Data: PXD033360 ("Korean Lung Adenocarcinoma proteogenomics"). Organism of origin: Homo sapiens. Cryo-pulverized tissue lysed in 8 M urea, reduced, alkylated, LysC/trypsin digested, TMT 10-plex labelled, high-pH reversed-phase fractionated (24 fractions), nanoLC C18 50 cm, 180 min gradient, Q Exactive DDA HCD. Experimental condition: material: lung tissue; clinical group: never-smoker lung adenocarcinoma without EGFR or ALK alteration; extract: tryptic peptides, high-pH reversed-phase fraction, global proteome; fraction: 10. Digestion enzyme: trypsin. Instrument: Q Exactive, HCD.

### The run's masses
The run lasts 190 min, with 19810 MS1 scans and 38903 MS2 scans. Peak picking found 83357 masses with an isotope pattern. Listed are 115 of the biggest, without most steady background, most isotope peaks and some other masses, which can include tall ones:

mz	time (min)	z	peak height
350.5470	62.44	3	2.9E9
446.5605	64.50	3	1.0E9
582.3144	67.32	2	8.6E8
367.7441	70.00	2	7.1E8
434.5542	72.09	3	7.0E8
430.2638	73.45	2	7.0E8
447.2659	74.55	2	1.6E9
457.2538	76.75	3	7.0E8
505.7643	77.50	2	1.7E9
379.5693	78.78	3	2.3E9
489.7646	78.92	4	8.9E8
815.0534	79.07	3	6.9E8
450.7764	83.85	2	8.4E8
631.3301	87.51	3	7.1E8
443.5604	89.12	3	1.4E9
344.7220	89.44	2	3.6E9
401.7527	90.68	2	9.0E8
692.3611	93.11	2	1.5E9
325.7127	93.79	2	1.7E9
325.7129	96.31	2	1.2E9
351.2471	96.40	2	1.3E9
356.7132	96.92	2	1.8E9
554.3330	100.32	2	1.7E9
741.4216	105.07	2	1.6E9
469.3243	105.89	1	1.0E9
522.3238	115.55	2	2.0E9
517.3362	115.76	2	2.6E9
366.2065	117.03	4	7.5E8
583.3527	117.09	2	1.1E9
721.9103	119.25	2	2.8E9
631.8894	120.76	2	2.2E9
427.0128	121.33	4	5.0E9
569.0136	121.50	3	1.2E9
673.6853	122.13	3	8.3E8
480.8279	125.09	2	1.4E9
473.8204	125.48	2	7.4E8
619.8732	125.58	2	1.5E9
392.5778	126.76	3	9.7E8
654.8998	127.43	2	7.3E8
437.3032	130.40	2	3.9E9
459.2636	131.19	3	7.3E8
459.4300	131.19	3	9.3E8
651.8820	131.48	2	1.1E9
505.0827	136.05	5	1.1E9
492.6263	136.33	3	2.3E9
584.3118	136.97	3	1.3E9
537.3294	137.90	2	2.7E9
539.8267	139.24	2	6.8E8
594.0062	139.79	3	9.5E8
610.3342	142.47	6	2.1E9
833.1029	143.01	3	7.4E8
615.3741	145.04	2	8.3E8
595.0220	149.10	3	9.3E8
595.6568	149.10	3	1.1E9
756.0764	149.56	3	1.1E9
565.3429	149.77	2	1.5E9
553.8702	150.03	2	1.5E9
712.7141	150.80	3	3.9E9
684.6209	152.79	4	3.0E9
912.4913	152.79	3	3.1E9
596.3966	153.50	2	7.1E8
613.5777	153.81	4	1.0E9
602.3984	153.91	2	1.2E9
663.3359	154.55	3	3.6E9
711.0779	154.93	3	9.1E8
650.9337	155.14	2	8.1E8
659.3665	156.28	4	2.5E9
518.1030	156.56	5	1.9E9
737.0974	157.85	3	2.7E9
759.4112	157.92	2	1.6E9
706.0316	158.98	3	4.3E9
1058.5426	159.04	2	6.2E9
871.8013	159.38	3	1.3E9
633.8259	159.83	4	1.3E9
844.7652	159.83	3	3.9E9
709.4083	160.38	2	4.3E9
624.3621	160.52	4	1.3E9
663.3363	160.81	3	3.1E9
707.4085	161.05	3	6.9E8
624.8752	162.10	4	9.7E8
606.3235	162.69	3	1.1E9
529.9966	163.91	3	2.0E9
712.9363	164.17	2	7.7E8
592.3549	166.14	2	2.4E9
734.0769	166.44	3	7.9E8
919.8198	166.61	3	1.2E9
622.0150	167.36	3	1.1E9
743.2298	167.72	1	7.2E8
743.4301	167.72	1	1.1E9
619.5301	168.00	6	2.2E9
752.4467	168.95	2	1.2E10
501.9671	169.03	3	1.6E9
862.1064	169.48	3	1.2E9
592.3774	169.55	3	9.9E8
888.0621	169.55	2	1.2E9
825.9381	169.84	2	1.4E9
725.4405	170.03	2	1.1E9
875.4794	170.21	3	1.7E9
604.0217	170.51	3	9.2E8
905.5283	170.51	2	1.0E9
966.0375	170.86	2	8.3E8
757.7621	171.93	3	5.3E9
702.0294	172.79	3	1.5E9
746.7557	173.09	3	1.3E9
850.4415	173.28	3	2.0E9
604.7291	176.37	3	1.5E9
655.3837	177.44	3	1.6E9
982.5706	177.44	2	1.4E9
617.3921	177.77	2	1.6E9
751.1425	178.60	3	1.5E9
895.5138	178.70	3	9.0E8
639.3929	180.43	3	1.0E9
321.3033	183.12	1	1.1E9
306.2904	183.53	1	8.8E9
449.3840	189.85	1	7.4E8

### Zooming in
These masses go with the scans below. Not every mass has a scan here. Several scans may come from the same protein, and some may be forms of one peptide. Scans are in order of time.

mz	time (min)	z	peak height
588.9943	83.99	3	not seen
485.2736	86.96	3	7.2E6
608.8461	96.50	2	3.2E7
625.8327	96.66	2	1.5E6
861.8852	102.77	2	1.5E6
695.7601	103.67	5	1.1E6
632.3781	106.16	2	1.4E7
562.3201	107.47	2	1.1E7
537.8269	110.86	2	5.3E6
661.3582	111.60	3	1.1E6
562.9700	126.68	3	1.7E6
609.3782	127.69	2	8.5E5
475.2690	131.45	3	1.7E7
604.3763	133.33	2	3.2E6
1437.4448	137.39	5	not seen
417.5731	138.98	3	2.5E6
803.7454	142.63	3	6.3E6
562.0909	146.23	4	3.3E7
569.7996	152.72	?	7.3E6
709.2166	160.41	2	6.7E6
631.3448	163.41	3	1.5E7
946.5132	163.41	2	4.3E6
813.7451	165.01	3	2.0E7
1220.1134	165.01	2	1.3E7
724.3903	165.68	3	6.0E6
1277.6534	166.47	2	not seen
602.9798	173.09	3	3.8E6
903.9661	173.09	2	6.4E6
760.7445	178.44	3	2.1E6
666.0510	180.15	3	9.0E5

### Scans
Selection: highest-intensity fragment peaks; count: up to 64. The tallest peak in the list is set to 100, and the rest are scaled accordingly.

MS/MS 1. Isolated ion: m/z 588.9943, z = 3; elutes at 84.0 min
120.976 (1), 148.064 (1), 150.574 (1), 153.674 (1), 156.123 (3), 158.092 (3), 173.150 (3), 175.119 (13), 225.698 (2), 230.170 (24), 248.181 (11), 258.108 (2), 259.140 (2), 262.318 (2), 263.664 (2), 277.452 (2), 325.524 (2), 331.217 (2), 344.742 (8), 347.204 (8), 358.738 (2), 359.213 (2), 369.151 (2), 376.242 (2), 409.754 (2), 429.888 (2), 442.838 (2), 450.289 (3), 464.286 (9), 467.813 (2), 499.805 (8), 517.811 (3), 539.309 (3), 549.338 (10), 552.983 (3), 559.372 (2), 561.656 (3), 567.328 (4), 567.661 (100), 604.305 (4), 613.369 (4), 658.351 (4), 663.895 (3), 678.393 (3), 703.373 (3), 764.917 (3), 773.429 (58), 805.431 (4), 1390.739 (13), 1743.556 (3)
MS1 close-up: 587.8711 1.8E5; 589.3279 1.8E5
Suggested sequence: unassigned

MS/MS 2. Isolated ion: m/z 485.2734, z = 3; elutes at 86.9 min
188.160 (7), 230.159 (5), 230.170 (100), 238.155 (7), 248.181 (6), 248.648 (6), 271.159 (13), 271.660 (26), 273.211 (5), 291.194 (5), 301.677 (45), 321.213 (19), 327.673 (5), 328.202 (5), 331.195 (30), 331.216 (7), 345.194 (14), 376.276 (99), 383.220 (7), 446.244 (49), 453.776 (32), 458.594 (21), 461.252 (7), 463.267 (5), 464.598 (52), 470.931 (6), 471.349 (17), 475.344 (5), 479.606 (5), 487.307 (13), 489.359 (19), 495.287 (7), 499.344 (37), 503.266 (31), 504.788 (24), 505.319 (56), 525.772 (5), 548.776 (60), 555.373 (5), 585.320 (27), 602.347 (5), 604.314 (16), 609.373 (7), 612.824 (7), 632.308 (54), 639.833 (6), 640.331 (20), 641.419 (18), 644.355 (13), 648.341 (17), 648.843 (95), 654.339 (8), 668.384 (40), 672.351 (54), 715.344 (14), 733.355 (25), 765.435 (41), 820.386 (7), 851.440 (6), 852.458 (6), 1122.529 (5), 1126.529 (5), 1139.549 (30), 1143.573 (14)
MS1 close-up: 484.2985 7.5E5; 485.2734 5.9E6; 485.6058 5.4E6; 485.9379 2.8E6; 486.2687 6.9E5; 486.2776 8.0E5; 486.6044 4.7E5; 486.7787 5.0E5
Suggested sequence: [TMT6plex]-TDRSPYEK[TMT6plex] (near certain)
Source protein: Mucin-1 (MUC1, P15941)
Fragment assignments: 230.170 tag ion; 301.677 b3++; 331.216 b1; 345.194 b4++; 376.276 y1; 383.220 y4++; 446.244 b2; 487.307 y2-H2O; 504.788 y6++; 505.319 y2; 585.320 b3-NH3; 602.347 b3; 668.384 y3; 672.351 b4-NH3; 765.435 y4; 852.458 y5

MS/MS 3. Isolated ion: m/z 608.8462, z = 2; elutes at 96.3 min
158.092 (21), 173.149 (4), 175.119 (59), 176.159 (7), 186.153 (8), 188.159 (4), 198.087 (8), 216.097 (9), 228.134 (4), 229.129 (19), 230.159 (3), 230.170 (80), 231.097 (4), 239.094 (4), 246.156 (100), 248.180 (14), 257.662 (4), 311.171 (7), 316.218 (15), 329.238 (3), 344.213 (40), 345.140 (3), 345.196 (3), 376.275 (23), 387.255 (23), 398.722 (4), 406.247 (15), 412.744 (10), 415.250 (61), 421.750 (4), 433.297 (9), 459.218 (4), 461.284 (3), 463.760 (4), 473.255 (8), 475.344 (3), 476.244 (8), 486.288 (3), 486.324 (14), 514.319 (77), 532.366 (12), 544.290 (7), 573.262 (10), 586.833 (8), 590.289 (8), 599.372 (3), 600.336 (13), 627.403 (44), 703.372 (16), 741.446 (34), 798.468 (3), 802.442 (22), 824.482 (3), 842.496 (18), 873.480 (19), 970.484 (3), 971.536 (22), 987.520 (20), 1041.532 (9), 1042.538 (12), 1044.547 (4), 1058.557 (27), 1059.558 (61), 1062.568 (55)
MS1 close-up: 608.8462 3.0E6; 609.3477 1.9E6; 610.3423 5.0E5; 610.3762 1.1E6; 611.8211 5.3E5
Suggested sequence: [TMT6plex]-NAVLNTEAR (near certain)
Source protein: BOS complex subunit NCLN (NCLN, Q969V3)
Fragment assignments: 158.092 y1-NH3; 175.119 y1; 198.087 int NT-H2O; 216.097 int NT; 228.134 int LN; 229.129 y2-NH3; 230.170 tag ion; 231.097 int TE; 246.156 y2; 316.218 a1; 344.213 b1; 345.140 int NTE; 387.255 a2; 415.250 b2; 459.218 y4-NH3; 476.244 y4; 486.324 a3; 514.319 b3; 573.262 y5-NH3; 590.289 y5; 600.336 p-NH3++; 627.403 b4; 703.372 y6; 741.446 b5; 802.442 y7; 824.482 b6-H2O; 842.496 b6; 873.480 y8; 971.536 b7

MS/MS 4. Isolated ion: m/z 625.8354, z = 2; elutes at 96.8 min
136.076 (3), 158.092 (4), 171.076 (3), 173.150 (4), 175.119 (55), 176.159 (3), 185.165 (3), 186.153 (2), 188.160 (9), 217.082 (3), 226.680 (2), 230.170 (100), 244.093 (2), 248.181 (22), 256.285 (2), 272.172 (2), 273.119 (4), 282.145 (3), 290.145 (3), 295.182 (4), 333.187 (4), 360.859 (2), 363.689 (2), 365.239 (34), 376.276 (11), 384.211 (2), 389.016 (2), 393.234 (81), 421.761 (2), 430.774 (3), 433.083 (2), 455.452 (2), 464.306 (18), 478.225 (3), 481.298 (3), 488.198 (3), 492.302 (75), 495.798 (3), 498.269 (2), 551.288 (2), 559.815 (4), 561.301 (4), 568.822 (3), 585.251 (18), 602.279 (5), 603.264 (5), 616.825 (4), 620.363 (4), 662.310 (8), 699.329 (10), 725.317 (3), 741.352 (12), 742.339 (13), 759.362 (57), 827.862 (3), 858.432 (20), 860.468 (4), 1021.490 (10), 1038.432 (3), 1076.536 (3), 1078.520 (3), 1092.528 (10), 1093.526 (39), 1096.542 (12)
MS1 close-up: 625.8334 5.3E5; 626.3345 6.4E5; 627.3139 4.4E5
Suggested sequence: [TMT6plex]-YVPPSSTDR (near certain)
Source protein: Mucin-1 (MUC1, P15941)
Fragment assignments: 136.076 imm Y; 158.092 y1-NH3; 175.119 y1; 217.082 int TD; 230.170 tag ion; 273.119 y2-NH3; 282.145 int PPS; 290.145 y2; 365.239 a1; 393.234 b1; 464.306 a2; 478.225 y4; 488.198 int PSSTD; 492.302 b2; 585.251 int PPSSTD; 616.825 p-H2O++; 662.310 y6; 741.352 y7-H2O; 742.339 y7-NH3; 759.362 y7; 858.432 y8; 860.468 b6; 1076.536 b8

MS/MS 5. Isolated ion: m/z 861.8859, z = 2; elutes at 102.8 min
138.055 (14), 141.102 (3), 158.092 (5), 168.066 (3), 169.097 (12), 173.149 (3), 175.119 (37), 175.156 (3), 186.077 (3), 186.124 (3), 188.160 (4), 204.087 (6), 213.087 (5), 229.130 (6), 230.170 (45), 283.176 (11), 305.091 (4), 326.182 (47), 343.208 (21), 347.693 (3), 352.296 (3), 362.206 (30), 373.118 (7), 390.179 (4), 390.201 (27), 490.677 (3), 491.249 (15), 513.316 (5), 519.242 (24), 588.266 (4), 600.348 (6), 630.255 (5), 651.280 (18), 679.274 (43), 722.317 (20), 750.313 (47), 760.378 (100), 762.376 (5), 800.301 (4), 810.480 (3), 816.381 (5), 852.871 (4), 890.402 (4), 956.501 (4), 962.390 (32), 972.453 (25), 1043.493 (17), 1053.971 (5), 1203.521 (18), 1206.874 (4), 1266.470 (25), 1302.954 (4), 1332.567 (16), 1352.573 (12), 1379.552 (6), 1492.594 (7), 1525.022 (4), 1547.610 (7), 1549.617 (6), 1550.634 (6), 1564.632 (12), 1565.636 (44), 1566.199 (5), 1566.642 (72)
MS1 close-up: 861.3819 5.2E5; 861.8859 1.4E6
Suggested sequence: [TMT6plex]-C[Carbamidomethyl]EC[Carbamidomethyl]APDC[Carbamidomethyl]SGLPAR as its M+1 isotope (near certain)
Source protein: Follistatin-related protein 3 (FSTL3, O95633)
Fragment assignments: 141.102 int AP-CO; 158.092 y1-NH3; 169.097 int AP; 175.119 y1; 213.087 int PD; 229.130 y2-NH3; 230.170 tag ion; 305.091 int C[Carbamidomethyl]SG; 326.182 y3-NH3; 343.208 y3; 362.206 a1; 373.118 int PDC[Carbamidomethyl]; 390.201 b1; 491.249 a2; 513.316 y5; 519.242 b2; 600.348 y6; 630.255 int PDC[Carbamidomethyl]SGL; 651.280 a3; 679.274 b3; 722.317 a4; 750.313 b4; 760.378 y7; 852.871 p-NH3++; 962.390 b6; 972.453 y9; 1043.493 y10; 1203.521 y11; 1266.470 b9; 1332.567 y12; 1379.552 b10

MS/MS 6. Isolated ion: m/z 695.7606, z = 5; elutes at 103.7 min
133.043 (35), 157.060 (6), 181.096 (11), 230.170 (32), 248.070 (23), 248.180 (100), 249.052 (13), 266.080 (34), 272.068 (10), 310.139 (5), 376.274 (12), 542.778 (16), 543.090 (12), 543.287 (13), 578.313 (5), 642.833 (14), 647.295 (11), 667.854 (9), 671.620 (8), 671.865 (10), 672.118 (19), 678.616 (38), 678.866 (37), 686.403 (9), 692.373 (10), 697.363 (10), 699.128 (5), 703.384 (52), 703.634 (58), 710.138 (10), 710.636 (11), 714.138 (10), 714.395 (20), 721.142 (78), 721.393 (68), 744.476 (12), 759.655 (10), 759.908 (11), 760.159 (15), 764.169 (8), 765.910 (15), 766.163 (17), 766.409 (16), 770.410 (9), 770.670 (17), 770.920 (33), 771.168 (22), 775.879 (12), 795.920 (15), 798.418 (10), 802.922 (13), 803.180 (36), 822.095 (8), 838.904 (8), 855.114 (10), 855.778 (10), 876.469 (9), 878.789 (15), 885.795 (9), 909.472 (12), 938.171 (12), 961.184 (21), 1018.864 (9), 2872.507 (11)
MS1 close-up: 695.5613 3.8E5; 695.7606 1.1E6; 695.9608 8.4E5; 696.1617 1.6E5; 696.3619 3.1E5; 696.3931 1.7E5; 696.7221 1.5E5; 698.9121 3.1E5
Suggested sequence: not identified

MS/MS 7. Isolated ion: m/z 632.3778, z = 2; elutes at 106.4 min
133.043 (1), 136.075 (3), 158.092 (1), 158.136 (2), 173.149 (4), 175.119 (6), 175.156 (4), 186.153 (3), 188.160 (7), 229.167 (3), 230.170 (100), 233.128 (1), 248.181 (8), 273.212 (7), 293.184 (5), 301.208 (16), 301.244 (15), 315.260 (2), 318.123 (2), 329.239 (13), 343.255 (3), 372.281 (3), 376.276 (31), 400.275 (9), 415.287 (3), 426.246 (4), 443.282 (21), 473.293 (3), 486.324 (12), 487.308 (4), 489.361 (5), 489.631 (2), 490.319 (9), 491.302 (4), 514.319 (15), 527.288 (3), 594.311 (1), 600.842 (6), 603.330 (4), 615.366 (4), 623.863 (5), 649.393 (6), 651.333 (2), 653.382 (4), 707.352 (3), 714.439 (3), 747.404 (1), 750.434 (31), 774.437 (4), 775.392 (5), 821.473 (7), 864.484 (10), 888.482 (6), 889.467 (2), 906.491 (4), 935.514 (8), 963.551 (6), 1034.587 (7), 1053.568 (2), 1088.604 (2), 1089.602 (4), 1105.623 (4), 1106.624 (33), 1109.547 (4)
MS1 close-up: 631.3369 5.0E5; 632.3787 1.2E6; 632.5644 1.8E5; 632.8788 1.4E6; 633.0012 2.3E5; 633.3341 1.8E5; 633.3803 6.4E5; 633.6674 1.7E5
Suggested sequence: [TMT6plex]-VNAPYNK[TMT6plex] (very likely)
Fragment assignments: 136.075 imm Y; 230.170 tag ion; 301.244 a1; 329.239 b1; 376.276 y1; 415.287 a2; 443.282 b2; 473.293 y2-NH3; 486.324 a3; 490.319 y2; 514.319 b3; 623.863 p-NH3++; 653.382 y3; 750.434 y4; 774.437 b5; 821.473 y5; 888.482 b6; 935.514 y6
Likely also present: [TMT6plex]-AVSQC[Carbamidomethyl]LK[TMT6plex] [z=2] - 400.275 b2; 487.308 b3; 489.361 y2; 615.366 b4; 649.393 y3; 775.392 b5; 864.484 y5; 963.551 y6

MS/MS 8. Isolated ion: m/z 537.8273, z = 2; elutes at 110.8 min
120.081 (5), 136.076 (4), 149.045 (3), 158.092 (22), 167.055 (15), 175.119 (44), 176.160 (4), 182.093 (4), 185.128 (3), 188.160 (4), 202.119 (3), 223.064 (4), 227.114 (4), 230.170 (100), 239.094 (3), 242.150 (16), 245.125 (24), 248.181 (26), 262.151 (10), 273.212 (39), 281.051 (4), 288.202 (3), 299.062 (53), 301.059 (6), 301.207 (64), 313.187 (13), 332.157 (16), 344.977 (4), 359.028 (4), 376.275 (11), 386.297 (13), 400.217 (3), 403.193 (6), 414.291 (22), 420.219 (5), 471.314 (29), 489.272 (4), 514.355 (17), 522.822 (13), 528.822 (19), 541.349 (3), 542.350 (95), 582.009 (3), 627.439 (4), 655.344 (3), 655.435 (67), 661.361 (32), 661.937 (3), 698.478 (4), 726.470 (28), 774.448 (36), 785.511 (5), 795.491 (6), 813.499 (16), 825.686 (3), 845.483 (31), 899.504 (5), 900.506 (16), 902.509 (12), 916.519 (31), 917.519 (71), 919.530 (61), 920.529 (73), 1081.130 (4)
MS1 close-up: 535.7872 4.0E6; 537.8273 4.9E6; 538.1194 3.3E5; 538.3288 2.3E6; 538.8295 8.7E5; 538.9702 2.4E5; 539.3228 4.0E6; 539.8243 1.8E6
Suggested sequence: [TMT6plex]-AIGALASSR (near certain)
Source protein: Leucine zipper protein 1 (LUZP1, Q86V48)
Fragment assignments: 158.092 y1-NH3; 175.119 y1; 185.128 int AL; 230.170 tag ion; 242.150 int IGA; 245.125 y2-NH3; 262.151 y2; 273.212 a1; 301.207 b1; 313.187 int GALA; 332.157 y3-NH3; 386.297 a2; 403.193 y4-NH3; 414.291 b2; 420.219 y4; 471.314 b3; 514.355 a4; 528.822 p-H2O++; 542.350 b4; 627.439 a5; 655.435 b5; 661.361 y7; 698.478 a6; 726.470 b6; 774.448 y8; 785.511 a7; 795.491 b7-H2O; 813.499 b7

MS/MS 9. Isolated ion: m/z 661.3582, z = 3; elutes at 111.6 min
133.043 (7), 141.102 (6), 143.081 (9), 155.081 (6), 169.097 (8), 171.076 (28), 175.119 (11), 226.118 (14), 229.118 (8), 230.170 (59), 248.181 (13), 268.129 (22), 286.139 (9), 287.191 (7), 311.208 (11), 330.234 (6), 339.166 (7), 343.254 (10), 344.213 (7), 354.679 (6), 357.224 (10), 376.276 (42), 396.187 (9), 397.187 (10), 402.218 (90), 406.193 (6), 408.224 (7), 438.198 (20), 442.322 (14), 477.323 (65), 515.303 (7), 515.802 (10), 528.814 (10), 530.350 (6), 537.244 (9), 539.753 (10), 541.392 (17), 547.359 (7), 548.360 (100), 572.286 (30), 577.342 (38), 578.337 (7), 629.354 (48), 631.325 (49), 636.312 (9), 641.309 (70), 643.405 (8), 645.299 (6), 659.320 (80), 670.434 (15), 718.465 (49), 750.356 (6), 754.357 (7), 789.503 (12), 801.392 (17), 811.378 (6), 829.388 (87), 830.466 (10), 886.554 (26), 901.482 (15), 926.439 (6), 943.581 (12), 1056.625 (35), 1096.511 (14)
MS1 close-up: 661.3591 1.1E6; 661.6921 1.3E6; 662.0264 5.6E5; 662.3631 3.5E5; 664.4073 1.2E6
Suggested sequence: [TMT6plex]-GDP[Oxidation]GSP[Oxidation]GPP[Oxidation]GPAGIATK[TMT6plex] (likely)
Source protein: Collagen alpha-1(X) chain (COL10A1, Q03692), if the peptide is right
Fragment assignments: 141.102 int PA-CO; 143.081 int P[Oxidation]G-CO; 155.081 int GP; 169.097 int PA; 171.076 int P[Oxidation]G; 226.118 int GPA; 230.170 tag ion; 268.129 int P[Oxidation]GP; 287.191 b1; 339.166 int P[Oxidation]GPA; 376.276 y1; 396.187 int P[Oxidation]GPAG; 402.218 b2; 438.198 int P[Oxidation]GPP[Oxidation]G; 477.323 y2; 528.814 y9++; 530.350 y3-H2O; 548.360 y3; 572.286 b4; 577.342 y10++; 631.325 a5; 641.309 b5-H2O; 659.320 b5; 718.465 y5; 754.357 b6-H2O; 789.503 y6; 801.392 a7; 811.378 b7-H2O; 829.388 b7; 886.554 y7; 926.439 b8; 943.581 y8; 1056.625 y9; 1096.511 b10

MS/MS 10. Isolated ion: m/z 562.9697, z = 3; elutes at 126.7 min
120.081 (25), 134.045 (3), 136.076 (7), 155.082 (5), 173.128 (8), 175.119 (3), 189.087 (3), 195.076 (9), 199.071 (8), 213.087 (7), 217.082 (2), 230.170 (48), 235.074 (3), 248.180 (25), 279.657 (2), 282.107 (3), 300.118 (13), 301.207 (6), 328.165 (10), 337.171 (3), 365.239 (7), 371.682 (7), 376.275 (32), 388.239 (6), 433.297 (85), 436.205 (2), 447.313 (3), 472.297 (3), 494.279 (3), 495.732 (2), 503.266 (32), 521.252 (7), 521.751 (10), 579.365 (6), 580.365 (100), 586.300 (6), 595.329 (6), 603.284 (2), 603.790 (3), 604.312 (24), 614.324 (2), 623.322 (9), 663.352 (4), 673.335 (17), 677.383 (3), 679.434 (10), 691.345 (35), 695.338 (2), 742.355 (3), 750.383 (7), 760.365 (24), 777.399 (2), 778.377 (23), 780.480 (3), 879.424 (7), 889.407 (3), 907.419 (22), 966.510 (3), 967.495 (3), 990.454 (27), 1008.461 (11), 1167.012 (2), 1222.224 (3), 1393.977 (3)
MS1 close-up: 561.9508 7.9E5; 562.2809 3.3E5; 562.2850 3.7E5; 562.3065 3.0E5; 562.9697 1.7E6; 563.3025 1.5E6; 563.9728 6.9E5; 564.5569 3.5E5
Suggested sequence: [TMT6plex]-ASDTSSETVFGK[TMT6plex] (near certain)
Source protein: Leucine zipper protein 1 (LUZP1, Q86V48)
Fragment assignments: 120.081 imm F; 189.087 int TS; 199.071 int DT-H2O; 217.082 int DT; 230.170 tag ion; 301.207 b1; 376.275 y1; 388.239 b2; 433.297 y2; 503.266 b3; 580.365 y3; 586.300 b4-H2O; 604.312 b4; 663.352 a5; 673.335 b5-H2O; 679.434 y4; 691.345 b5; 750.383 a6; 760.365 b6-H2O; 778.377 b6; 780.480 y5; 879.424 a7; 889.407 b7-H2O; 907.419 b7; 990.454 b8-H2O; 1008.461 b8

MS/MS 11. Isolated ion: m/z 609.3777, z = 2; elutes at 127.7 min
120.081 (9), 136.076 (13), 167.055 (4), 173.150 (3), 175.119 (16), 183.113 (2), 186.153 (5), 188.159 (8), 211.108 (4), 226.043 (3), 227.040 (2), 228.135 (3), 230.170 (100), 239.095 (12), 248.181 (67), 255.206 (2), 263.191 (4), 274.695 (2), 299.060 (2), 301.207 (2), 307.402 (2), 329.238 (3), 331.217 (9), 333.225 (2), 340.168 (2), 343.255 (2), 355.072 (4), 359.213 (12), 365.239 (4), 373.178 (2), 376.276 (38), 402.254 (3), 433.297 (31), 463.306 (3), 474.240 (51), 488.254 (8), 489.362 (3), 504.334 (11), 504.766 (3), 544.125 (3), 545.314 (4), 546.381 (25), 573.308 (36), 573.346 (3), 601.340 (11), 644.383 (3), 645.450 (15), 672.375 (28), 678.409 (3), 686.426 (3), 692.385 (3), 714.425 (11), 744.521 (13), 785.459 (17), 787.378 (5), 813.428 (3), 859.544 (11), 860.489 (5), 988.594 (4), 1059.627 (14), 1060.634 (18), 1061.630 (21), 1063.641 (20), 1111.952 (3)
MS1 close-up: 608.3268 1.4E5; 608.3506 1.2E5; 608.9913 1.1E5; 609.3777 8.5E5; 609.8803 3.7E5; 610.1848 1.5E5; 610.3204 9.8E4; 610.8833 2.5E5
Suggested sequence: [TMT6plex]-EDVVLGK[TMT6plex] (near certain)
Source protein: Centriolar coiled-coil protein of 110 kDa (CCP110, O43303)
Fragment assignments: 230.170 tag ion; 331.217 a1; 359.213 b1; 376.276 y1; 433.297 y2; 474.240 b2; 545.314 a3; 546.381 y3; 573.308 b3; 644.383 a4; 645.450 y4; 672.375 b4; 744.521 y5; 785.459 b5; 859.544 y6

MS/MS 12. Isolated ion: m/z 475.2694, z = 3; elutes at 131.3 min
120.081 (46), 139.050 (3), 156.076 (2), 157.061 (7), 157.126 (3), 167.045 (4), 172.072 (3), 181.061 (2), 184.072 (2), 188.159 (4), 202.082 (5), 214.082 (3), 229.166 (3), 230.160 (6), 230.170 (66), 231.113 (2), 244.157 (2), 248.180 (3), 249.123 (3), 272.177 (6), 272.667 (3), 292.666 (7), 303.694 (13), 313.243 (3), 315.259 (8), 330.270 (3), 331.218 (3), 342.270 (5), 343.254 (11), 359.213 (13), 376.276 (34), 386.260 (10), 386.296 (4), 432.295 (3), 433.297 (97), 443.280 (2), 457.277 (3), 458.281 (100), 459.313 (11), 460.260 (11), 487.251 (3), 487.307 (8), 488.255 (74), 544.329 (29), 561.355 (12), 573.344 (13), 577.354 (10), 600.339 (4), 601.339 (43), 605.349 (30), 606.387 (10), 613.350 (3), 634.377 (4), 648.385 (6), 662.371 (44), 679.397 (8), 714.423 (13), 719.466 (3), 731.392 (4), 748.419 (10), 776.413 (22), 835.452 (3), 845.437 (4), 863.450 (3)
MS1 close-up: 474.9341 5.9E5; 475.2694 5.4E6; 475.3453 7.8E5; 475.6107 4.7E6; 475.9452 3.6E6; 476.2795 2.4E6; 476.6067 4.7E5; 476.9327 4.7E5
Suggested sequence: [TMT6plex]-LDFGNSQGK[TMT6plex] (near certain)
Source protein: Gamma-glutamylcyclotransferase (GGCT, O75223)
Fragment assignments: 120.081 imm F; 172.072 int GN; 184.072 int NS-H2O; 202.082 int NS; 230.170 tag ion; 272.667 y3-NH3++; 315.259 a1; 343.254 b1; 376.276 y1; 433.297 y2; 458.281 b2; 544.329 y3-NH3; 561.355 y3; 577.354 a3; 605.349 b3; 634.377 a4; 648.385 y4; 662.371 b4; 748.419 a5; 776.413 b5; 835.452 a6; 845.437 b6-H2O; 863.450 b6

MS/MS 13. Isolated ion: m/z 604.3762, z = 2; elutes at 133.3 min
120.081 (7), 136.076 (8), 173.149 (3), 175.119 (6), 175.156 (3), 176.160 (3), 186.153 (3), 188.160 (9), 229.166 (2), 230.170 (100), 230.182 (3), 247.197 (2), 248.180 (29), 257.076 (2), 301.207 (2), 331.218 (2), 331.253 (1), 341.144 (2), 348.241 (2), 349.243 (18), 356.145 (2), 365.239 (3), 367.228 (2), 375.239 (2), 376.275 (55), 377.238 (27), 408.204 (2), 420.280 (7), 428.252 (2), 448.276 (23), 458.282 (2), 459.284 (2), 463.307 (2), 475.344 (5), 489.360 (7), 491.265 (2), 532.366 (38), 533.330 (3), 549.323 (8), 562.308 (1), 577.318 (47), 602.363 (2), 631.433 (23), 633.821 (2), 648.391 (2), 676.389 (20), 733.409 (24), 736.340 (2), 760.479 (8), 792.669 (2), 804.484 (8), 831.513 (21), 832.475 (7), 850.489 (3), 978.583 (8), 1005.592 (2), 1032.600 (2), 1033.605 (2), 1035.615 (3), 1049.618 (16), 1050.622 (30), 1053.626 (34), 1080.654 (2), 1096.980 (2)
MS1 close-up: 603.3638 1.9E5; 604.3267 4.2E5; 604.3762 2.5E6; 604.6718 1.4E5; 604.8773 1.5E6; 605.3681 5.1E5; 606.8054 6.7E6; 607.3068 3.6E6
Suggested sequence: [TMT6plex]-FAEVGVK[TMT6plex] (near certain)
Source protein: Interferon-induced helicase C domain-containing protein 1 (IFIH1, Q9BYX4)
Fragment assignments: 120.081 imm F; 230.170 tag ion; 349.243 a1; 376.275 y1; 377.238 b1; 420.280 a2; 448.276 b2; 475.344 y2; 532.366 y3; 549.323 a3; 577.318 b3; 631.433 y4; 648.391 a4; 676.389 b4; 733.409 b5; 760.479 y5; 804.484 a6; 831.513 y6; 832.475 b6

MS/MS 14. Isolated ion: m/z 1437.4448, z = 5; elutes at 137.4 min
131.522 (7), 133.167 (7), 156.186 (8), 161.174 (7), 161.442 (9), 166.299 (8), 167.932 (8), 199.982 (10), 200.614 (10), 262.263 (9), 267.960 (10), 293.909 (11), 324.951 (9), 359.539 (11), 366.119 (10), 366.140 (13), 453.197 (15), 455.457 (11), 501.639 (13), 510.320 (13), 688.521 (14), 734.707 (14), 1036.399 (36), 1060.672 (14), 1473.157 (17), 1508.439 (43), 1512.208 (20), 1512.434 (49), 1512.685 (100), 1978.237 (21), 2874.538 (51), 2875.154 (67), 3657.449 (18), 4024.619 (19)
Suggested sequence: no confident match

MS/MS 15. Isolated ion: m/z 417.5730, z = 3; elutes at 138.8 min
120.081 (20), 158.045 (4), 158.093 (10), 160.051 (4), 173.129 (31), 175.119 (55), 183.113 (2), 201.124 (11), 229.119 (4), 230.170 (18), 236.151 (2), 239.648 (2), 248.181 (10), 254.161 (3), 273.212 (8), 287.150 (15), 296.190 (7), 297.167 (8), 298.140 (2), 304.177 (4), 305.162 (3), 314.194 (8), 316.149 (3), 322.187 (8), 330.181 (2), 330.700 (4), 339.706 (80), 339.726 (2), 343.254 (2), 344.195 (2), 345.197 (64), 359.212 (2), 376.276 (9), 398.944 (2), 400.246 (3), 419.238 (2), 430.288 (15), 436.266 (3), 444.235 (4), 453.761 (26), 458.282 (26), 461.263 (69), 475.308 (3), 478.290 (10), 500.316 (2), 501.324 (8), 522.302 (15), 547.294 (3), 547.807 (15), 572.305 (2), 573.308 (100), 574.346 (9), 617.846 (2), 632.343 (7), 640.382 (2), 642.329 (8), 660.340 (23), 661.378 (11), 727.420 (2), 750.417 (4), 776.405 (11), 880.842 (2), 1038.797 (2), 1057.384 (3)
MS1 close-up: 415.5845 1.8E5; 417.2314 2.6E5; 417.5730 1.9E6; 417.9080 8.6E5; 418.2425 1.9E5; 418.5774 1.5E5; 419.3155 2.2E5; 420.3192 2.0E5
Suggested sequence: [TMT6plex]-DLDSIFRR (near certain)
Source protein: KxDL motif-containing protein 1 (KXD1, Q9BQD3)
Fragment assignments: 120.081 imm F; 158.093 y1-NH3; 173.129 int SI-CO; 175.119 y1; 183.113 int SI-H2O; 201.124 int SI; 229.119 int LD; 230.170 tag ion; 239.648 y3++; 296.190 y4++; 298.140 int LDS-H2O; 304.177 int FR; 314.194 y2-NH3; 316.149 int LDS; 330.700 y5-H2O++; 339.706 y5++; 345.197 b1; 430.288 a2; 453.761 y7++; 458.282 b2; 461.263 y3-NH3; 478.290 y3; 573.308 b3; 574.346 y4-NH3; 632.343 a4; 642.329 b4-H2O; 660.340 b4; 661.378 y5-NH3; 776.405 y6-NH3

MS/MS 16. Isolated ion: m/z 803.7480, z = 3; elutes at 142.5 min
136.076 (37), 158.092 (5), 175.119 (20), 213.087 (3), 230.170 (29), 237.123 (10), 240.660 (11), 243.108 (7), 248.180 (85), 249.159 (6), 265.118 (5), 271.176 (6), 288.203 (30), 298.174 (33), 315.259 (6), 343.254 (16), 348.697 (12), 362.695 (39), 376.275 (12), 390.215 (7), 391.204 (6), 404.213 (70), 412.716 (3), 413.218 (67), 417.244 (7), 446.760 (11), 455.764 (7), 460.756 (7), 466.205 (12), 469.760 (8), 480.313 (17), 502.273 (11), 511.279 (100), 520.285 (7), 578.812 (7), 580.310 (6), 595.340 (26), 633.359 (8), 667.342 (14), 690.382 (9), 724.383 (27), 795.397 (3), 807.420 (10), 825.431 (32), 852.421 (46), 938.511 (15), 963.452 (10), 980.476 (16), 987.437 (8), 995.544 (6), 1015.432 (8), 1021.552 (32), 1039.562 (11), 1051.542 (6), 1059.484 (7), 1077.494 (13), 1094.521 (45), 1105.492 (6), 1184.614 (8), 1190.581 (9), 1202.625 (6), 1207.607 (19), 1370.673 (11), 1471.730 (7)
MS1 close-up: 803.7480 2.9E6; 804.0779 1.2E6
Suggested sequence: [TMT6plex]-LHDETLTYLNQGQSYEIR (near certain)
Source protein: Alpha-globin transcription factor CP2 (TFCP2, Q12800) (or a close relative)
Fragment assignments: 136.076 imm Y; 158.092 y1-NH3; 175.119 y1; 230.170 tag ion; 237.123 int TY-CO; 240.660 b2++; 243.108 int NQ; 265.118 int TY; 271.176 y2-NH3; 288.203 y2; 298.174 b3++; 315.259 a1; 343.254 b1; 362.695 b4++; 404.213 b5-H2O++; 413.218 b5++; 417.244 y3; 460.756 b6-H2O++; 469.760 b6++; 480.313 b2; 511.279 b7-H2O++; 520.285 b7++; 580.310 y4; 595.340 b3; 667.342 y5; 724.383 b4; 795.397 y6; 807.420 b5-H2O; 825.431 b5; 852.421 y7; 938.511 b6; 963.452 y8-NH3; 980.476 y8; 1021.552 b7-H2O; 1039.562 b7; 1077.494 y9-NH3; 1094.521 y9; 1184.614 b8-H2O; 1190.581 y10-NH3; 1202.625 b8; 1207.607 y10; 1370.673 y11; 1471.730 y12

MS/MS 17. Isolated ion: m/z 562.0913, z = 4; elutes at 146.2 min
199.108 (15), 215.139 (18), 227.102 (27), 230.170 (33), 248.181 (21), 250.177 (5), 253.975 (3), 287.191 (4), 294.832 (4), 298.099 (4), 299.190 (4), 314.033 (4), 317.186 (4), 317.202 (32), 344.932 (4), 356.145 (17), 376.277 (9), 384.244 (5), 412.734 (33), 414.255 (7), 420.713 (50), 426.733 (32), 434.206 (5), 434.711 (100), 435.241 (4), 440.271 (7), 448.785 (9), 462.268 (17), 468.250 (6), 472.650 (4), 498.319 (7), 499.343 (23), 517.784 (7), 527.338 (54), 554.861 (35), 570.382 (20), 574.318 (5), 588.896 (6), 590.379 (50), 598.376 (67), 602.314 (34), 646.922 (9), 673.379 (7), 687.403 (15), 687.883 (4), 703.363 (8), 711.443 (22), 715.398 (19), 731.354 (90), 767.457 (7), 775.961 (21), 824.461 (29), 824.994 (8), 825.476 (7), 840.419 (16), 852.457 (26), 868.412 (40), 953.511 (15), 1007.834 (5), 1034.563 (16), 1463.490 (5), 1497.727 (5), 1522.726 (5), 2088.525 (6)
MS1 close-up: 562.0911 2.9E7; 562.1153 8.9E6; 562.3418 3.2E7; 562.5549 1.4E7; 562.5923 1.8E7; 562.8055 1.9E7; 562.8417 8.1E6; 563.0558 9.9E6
Suggested sequence: [TMT6plex]-SPIAPEELALVHNLRK[TMT6plex] (near certain)
Source protein: Small ribosomal subunit protein mS29 (DAP3, P51398)
Fragment assignments: 230.170 tag ion; 317.202 b1; 356.145 int PEE; 376.277 y1; 414.255 b2; 440.271 y5-NH3++; 448.785 y5++; 498.319 y6++; 499.343 a3; 527.338 b3; 554.861 y7++; 570.382 a4; 590.379 y8++; 598.376 b4; 646.922 y9++; 711.443 y10++; 767.457 y11-NH3++; 775.961 y11++; 953.511 b7

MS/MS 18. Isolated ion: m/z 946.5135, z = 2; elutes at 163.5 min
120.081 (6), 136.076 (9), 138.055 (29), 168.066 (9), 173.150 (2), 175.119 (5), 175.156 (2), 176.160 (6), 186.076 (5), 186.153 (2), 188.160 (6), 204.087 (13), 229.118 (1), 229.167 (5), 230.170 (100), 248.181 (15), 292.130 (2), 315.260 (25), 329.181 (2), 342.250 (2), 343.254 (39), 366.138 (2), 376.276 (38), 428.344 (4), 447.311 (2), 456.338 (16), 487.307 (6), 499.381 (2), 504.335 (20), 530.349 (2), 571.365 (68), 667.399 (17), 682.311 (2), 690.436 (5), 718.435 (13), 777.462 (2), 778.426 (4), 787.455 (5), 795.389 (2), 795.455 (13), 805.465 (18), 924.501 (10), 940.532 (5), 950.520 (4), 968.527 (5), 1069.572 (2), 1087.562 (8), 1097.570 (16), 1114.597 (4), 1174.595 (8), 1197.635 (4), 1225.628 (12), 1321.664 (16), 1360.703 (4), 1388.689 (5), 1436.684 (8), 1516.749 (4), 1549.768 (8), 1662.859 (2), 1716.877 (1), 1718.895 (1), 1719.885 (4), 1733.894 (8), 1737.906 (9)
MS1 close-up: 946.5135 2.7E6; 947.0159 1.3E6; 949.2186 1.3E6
Suggested sequence: [TMT6plex]-LLDFSYEQYQK[TMT6plex] (near certain)
Source protein: BOS complex subunit NCLN (NCLN, Q969V3)
Fragment assignments: 120.081 imm F; 136.076 imm Y; 229.118 int LD; 230.170 tag ion; 292.130 int QY; 315.260 a1; 343.254 b1; 376.276 y1; 428.344 a2; 456.338 b2; 487.307 y2-NH3; 504.335 y2; 571.365 b3; 667.399 y3; 690.436 a4; 718.435 b4; 778.426 y4-NH3; 787.455 b5-H2O; 795.455 y4; 805.465 b5; 924.501 y5; 940.532 a6; 950.520 b6-H2O; 968.527 b6; 1069.572 a7; 1087.562 y6; 1097.570 b7; 1174.595 y7; 1197.635 a8; 1225.628 b8; 1321.664 y8; 1360.703 a9; 1388.689 b9; 1436.684 y9; 1516.749 b10; 1549.768 y10

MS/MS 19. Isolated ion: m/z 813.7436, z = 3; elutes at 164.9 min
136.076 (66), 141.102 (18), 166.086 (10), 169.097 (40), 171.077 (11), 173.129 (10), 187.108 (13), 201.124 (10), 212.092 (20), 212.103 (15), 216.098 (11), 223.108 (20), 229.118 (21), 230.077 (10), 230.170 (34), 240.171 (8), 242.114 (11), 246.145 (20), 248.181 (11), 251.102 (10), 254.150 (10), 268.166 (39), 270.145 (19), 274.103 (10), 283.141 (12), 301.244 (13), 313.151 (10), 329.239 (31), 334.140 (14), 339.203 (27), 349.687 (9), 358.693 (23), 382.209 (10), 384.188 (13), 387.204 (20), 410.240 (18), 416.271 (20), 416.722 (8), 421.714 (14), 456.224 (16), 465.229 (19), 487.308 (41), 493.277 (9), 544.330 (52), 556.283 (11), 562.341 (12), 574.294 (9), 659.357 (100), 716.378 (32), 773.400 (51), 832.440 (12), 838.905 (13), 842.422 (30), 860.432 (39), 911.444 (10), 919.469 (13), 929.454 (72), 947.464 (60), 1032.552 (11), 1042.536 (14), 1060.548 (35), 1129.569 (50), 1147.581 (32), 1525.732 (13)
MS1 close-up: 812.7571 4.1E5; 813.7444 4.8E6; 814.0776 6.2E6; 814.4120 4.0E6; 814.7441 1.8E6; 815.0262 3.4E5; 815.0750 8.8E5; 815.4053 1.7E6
Suggested sequence: [TMT6plex]-VSAGN[Deamidated]GGSSLSYTNPAVAATSANL (near certain)
Source protein: Mucin-1 (MUC1, P15941)
Fragment assignments: 136.076 imm Y; 141.102 int PA-CO; 169.097 int PA; 173.129 int SL-CO; 201.124 int SL; 212.103 int NP; 216.098 int TN; 223.108 int SY-CO; 229.118 y2-NH3; 230.077 int GN[Deamidated]G; 230.170 tag ion; 246.145 y2; 251.102 int SY; 268.166 int PAV; 283.141 int NPA; 301.244 a1; 313.151 int TNP; 329.239 b1; 339.203 int PAVA; 382.209 int NPAV; 384.188 int TNPA; 410.240 int PAVAA; 416.271 b2; 487.308 b3; 544.330 b4; 659.357 b5; 716.378 b6; 773.400 b7; 832.440 a8; 842.422 b8-H2O; 860.432 b8; 919.469 a9; 929.454 b9-H2O; 947.464 b9; 1032.552 a10; 1042.536 b10-H2O; 1060.548 b10; 1147.581 b11; 1525.732 b14

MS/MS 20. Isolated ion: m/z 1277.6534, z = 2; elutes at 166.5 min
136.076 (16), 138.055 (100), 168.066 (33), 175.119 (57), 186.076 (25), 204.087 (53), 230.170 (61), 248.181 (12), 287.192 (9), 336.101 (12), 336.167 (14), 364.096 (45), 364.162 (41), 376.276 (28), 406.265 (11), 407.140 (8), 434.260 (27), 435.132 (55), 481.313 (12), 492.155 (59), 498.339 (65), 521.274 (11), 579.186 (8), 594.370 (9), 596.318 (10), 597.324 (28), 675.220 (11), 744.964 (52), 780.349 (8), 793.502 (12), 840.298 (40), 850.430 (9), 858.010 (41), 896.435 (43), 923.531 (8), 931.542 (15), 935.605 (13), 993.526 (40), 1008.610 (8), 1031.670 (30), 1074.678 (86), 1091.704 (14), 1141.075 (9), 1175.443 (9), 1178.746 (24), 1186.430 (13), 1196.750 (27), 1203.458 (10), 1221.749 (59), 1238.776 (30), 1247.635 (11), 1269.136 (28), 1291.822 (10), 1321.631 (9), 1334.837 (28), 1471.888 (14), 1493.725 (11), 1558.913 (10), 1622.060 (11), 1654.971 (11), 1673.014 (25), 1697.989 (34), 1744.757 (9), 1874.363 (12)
Suggested sequence: no confident match

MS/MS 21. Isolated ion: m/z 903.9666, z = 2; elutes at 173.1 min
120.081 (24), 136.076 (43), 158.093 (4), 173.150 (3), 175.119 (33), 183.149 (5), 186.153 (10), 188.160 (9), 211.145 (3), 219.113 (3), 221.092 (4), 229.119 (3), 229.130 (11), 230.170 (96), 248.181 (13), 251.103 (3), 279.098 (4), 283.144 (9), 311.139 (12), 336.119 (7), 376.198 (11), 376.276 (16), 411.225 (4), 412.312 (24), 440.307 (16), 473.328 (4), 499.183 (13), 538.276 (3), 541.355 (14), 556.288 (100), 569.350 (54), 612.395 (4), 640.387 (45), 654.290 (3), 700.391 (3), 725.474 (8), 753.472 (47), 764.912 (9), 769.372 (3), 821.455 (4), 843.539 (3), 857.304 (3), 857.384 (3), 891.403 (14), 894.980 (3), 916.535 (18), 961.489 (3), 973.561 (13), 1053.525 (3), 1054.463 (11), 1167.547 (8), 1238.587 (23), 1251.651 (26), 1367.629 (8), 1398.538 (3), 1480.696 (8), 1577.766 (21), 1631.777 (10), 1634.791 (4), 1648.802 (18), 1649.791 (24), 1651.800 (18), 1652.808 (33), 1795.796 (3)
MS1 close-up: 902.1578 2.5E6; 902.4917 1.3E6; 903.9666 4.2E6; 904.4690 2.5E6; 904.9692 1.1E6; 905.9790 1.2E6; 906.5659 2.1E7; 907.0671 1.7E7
Suggested sequence: [TMT6plex]-PLEALYGYDYFAR (near certain)
Source protein: Serine hydrolase BPHL (BPHL, Q86WA6)
Fragment assignments: 120.081 imm F; 136.076 imm Y; 158.093 y1-NH3; 175.119 y1; 219.113 int FA; 221.092 int YG; 229.130 y2-NH3; 230.170 tag ion; 251.103 int YD-CO; 279.098 int YD; 283.144 int YF-CO; 311.139 int YF; 336.119 int GYD; 376.198 y3-NH3; 412.312 a2; 440.307 b2; 499.183 int YGYD; 538.276 y4-H2O; 541.355 a3; 556.288 y4; 569.350 b3; 612.395 a4; 640.387 b4; 654.290 y5-NH3; 725.474 a5; 753.472 b5; 891.403 y7; 916.535 b6; 973.561 b7; 1054.463 y8; 1167.547 y9; 1238.587 y10; 1251.651 b9; 1367.629 y11

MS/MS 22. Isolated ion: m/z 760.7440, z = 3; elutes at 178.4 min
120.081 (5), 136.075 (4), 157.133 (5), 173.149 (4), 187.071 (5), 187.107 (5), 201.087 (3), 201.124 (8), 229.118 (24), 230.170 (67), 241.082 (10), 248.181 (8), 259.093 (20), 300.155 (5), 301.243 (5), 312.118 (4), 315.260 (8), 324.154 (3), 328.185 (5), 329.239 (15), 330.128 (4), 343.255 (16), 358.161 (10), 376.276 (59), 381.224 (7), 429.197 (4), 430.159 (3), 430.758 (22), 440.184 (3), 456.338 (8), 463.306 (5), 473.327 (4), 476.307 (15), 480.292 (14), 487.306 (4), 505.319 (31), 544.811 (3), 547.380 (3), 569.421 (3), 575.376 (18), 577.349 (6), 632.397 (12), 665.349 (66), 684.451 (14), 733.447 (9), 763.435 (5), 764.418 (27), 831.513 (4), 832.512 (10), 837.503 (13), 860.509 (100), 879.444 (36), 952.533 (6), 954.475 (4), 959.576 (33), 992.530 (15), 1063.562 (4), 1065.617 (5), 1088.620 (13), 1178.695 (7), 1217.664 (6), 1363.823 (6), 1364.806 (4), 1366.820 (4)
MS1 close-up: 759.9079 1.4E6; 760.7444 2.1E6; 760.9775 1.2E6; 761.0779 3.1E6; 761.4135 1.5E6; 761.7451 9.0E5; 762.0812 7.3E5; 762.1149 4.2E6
Suggested sequence: [TMT6plex]-VFVGEVVEEALDVC[Carbamidomethyl]EK[TMT6plex] (near certain)
Source protein: Transcription initiation factor TFIID subunit 11 (TAF11, Q15544)
Fragment assignments: 120.081 imm F; 187.071 int GE; 201.087 int EA; 201.124 int EV-CO; 229.118 int EV; 230.170 tag ion; 241.082 int EE-H2O; 259.093 int EE; 300.155 int ALD; 301.243 a1; 312.118 int EEA-H2O; 328.185 int EVV; 329.239 b1; 330.128 int EEA; 358.161 int VEE; 376.276 y1; 429.197 int VEEA; 476.307 b2; 487.306 y2-H2O; 505.319 y2; 547.380 a3; 575.376 b3; 632.397 b4; 665.349 y3; 764.418 y4; 832.512 a6; 860.509 b6; 879.444 y5; 959.576 b7; 992.530 y6; 1063.562 y7; 1088.620 b8; 1217.664 b9

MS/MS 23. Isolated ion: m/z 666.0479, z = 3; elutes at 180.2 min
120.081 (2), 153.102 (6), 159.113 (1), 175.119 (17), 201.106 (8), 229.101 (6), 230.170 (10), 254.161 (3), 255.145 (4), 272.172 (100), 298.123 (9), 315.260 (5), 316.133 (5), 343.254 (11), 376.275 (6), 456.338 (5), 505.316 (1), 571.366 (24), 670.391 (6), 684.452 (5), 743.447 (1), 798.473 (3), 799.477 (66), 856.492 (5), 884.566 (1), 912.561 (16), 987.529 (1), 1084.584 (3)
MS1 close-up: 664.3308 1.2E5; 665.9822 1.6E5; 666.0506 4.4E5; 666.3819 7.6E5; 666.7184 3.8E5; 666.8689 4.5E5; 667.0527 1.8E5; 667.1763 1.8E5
Suggested sequence: [TMT6plex]-ILDIDIPMSVGIIDPR (near certain)
Source protein: Alpha-globin transcription factor CP2 (TFCP2, Q12800)
Fragment assignments: 175.119 y1; 201.106 int PM-CO; 229.101 int PM; 230.170 tag ion; 254.161 y2-H2O; 255.145 y2-NH3; 272.172 y2; 298.123 int PMS-H2O; 315.260 a1; 316.133 int PMS; 343.254 b1; 456.338 b2; 571.366 b3; 670.391 y6; 684.452 b4; 799.477 b5; 856.492 y8; 884.566 a6; 912.561 b6; 987.529 y9; 1084.584 y10

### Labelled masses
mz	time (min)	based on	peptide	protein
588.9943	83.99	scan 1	unknown	-
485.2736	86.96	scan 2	[TMT6plex]-TDRSPYEK[TMT6plex]	MUC1
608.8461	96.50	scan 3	[TMT6plex]-NAVLNTEAR	NCLN
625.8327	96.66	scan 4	[TMT6plex]-YVPPSSTDR	MUC1
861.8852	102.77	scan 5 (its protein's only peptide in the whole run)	[TMT6plex]-C[Carbamidomethyl]EC[Carbamidomethyl]APDC[Carbamidomethyl]SGLPAR as its M+1 isotope	FSTL3 (rests on one peptide)
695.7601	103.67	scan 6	unknown	-
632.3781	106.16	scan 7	[TMT6plex]-VNAPYNK[TMT6plex]	-
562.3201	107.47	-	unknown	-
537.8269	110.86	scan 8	[TMT6plex]-AIGALASSR	LUZP1
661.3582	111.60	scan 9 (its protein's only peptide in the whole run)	[TMT6plex]-GDP[Oxidation]GSP[Oxidation]GPP[Oxidation]GPAGIATK[TMT6plex] (uncertain)	COL10A1, if the peptide is right (rests on one peptide)
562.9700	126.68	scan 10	[TMT6plex]-ASDTSSETVFGK[TMT6plex]	LUZP1
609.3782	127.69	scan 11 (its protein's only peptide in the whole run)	[TMT6plex]-EDVVLGK[TMT6plex]	CCP110 (rests on one peptide)
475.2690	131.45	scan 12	[TMT6plex]-LDFGNSQGK[TMT6plex]	GGCT
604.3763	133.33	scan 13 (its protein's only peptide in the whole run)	[TMT6plex]-FAEVGVK[TMT6plex]	IFIH1 (rests on one peptide)
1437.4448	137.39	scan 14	unknown	-
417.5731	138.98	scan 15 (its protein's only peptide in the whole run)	[TMT6plex]-DLDSIFRR	KXD1 (rests on one peptide)
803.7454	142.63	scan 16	[TMT6plex]-LHDETLTYLNQGQSYEIR	TFCP2 (or a close relative)
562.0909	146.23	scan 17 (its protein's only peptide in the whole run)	[TMT6plex]-SPIAPEELALVHNLRK[TMT6plex]	DAP3 (rests on one peptide)
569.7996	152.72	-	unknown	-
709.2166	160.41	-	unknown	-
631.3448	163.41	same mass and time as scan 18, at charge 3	[TMT6plex]-LLDFSYEQYQK[TMT6plex]	NCLN
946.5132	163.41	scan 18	[TMT6plex]-LLDFSYEQYQK[TMT6plex]	NCLN
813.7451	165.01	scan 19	[TMT6plex]-VSAGN[Deamidated]GGSSLSYTNPAVAATSANL	MUC1
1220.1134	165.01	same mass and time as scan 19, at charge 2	[TMT6plex]-VSAGN[Deamidated]GGSSLSYTNPAVAATSANL	MUC1
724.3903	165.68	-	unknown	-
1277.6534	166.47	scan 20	unknown	-
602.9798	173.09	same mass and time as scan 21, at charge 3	[TMT6plex]-PLEALYGYDYFAR	BPHL
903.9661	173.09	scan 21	[TMT6plex]-PLEALYGYDYFAR	BPHL
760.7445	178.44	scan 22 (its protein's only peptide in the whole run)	[TMT6plex]-VFVGEVVEEALDVC[Carbamidomethyl]EK[TMT6plex]	TAF11 (rests on one peptide)
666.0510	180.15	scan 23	[TMT6plex]-ILDIDIPMSVGIIDPR	TFCP2

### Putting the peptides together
- Scans 2, 4 and 19: 3 peptides of Mucin-1 (MUC1, P15941). These scans cover residues 1218-1255 of its 1255 residues.
- Scans 3 and 18: 2 peptides of BOS complex subunit NCLN (NCLN, Q969V3). These scans cover residues 65-73 and 89-99 of its 563 residues.
- Scans 8 and 10: 2 peptides of Leucine zipper protein 1 (LUZP1, Q86V48). These scans cover residues 530-541 and 563-571 of its 1076 residues.
- Scans 16 and 23: 2 peptides of Alpha-globin transcription factor CP2 (TFCP2, Q12800). These scans cover residues 81-98 and 149-164 of its 502 residues. 1 of the peptides could also come from a close relative.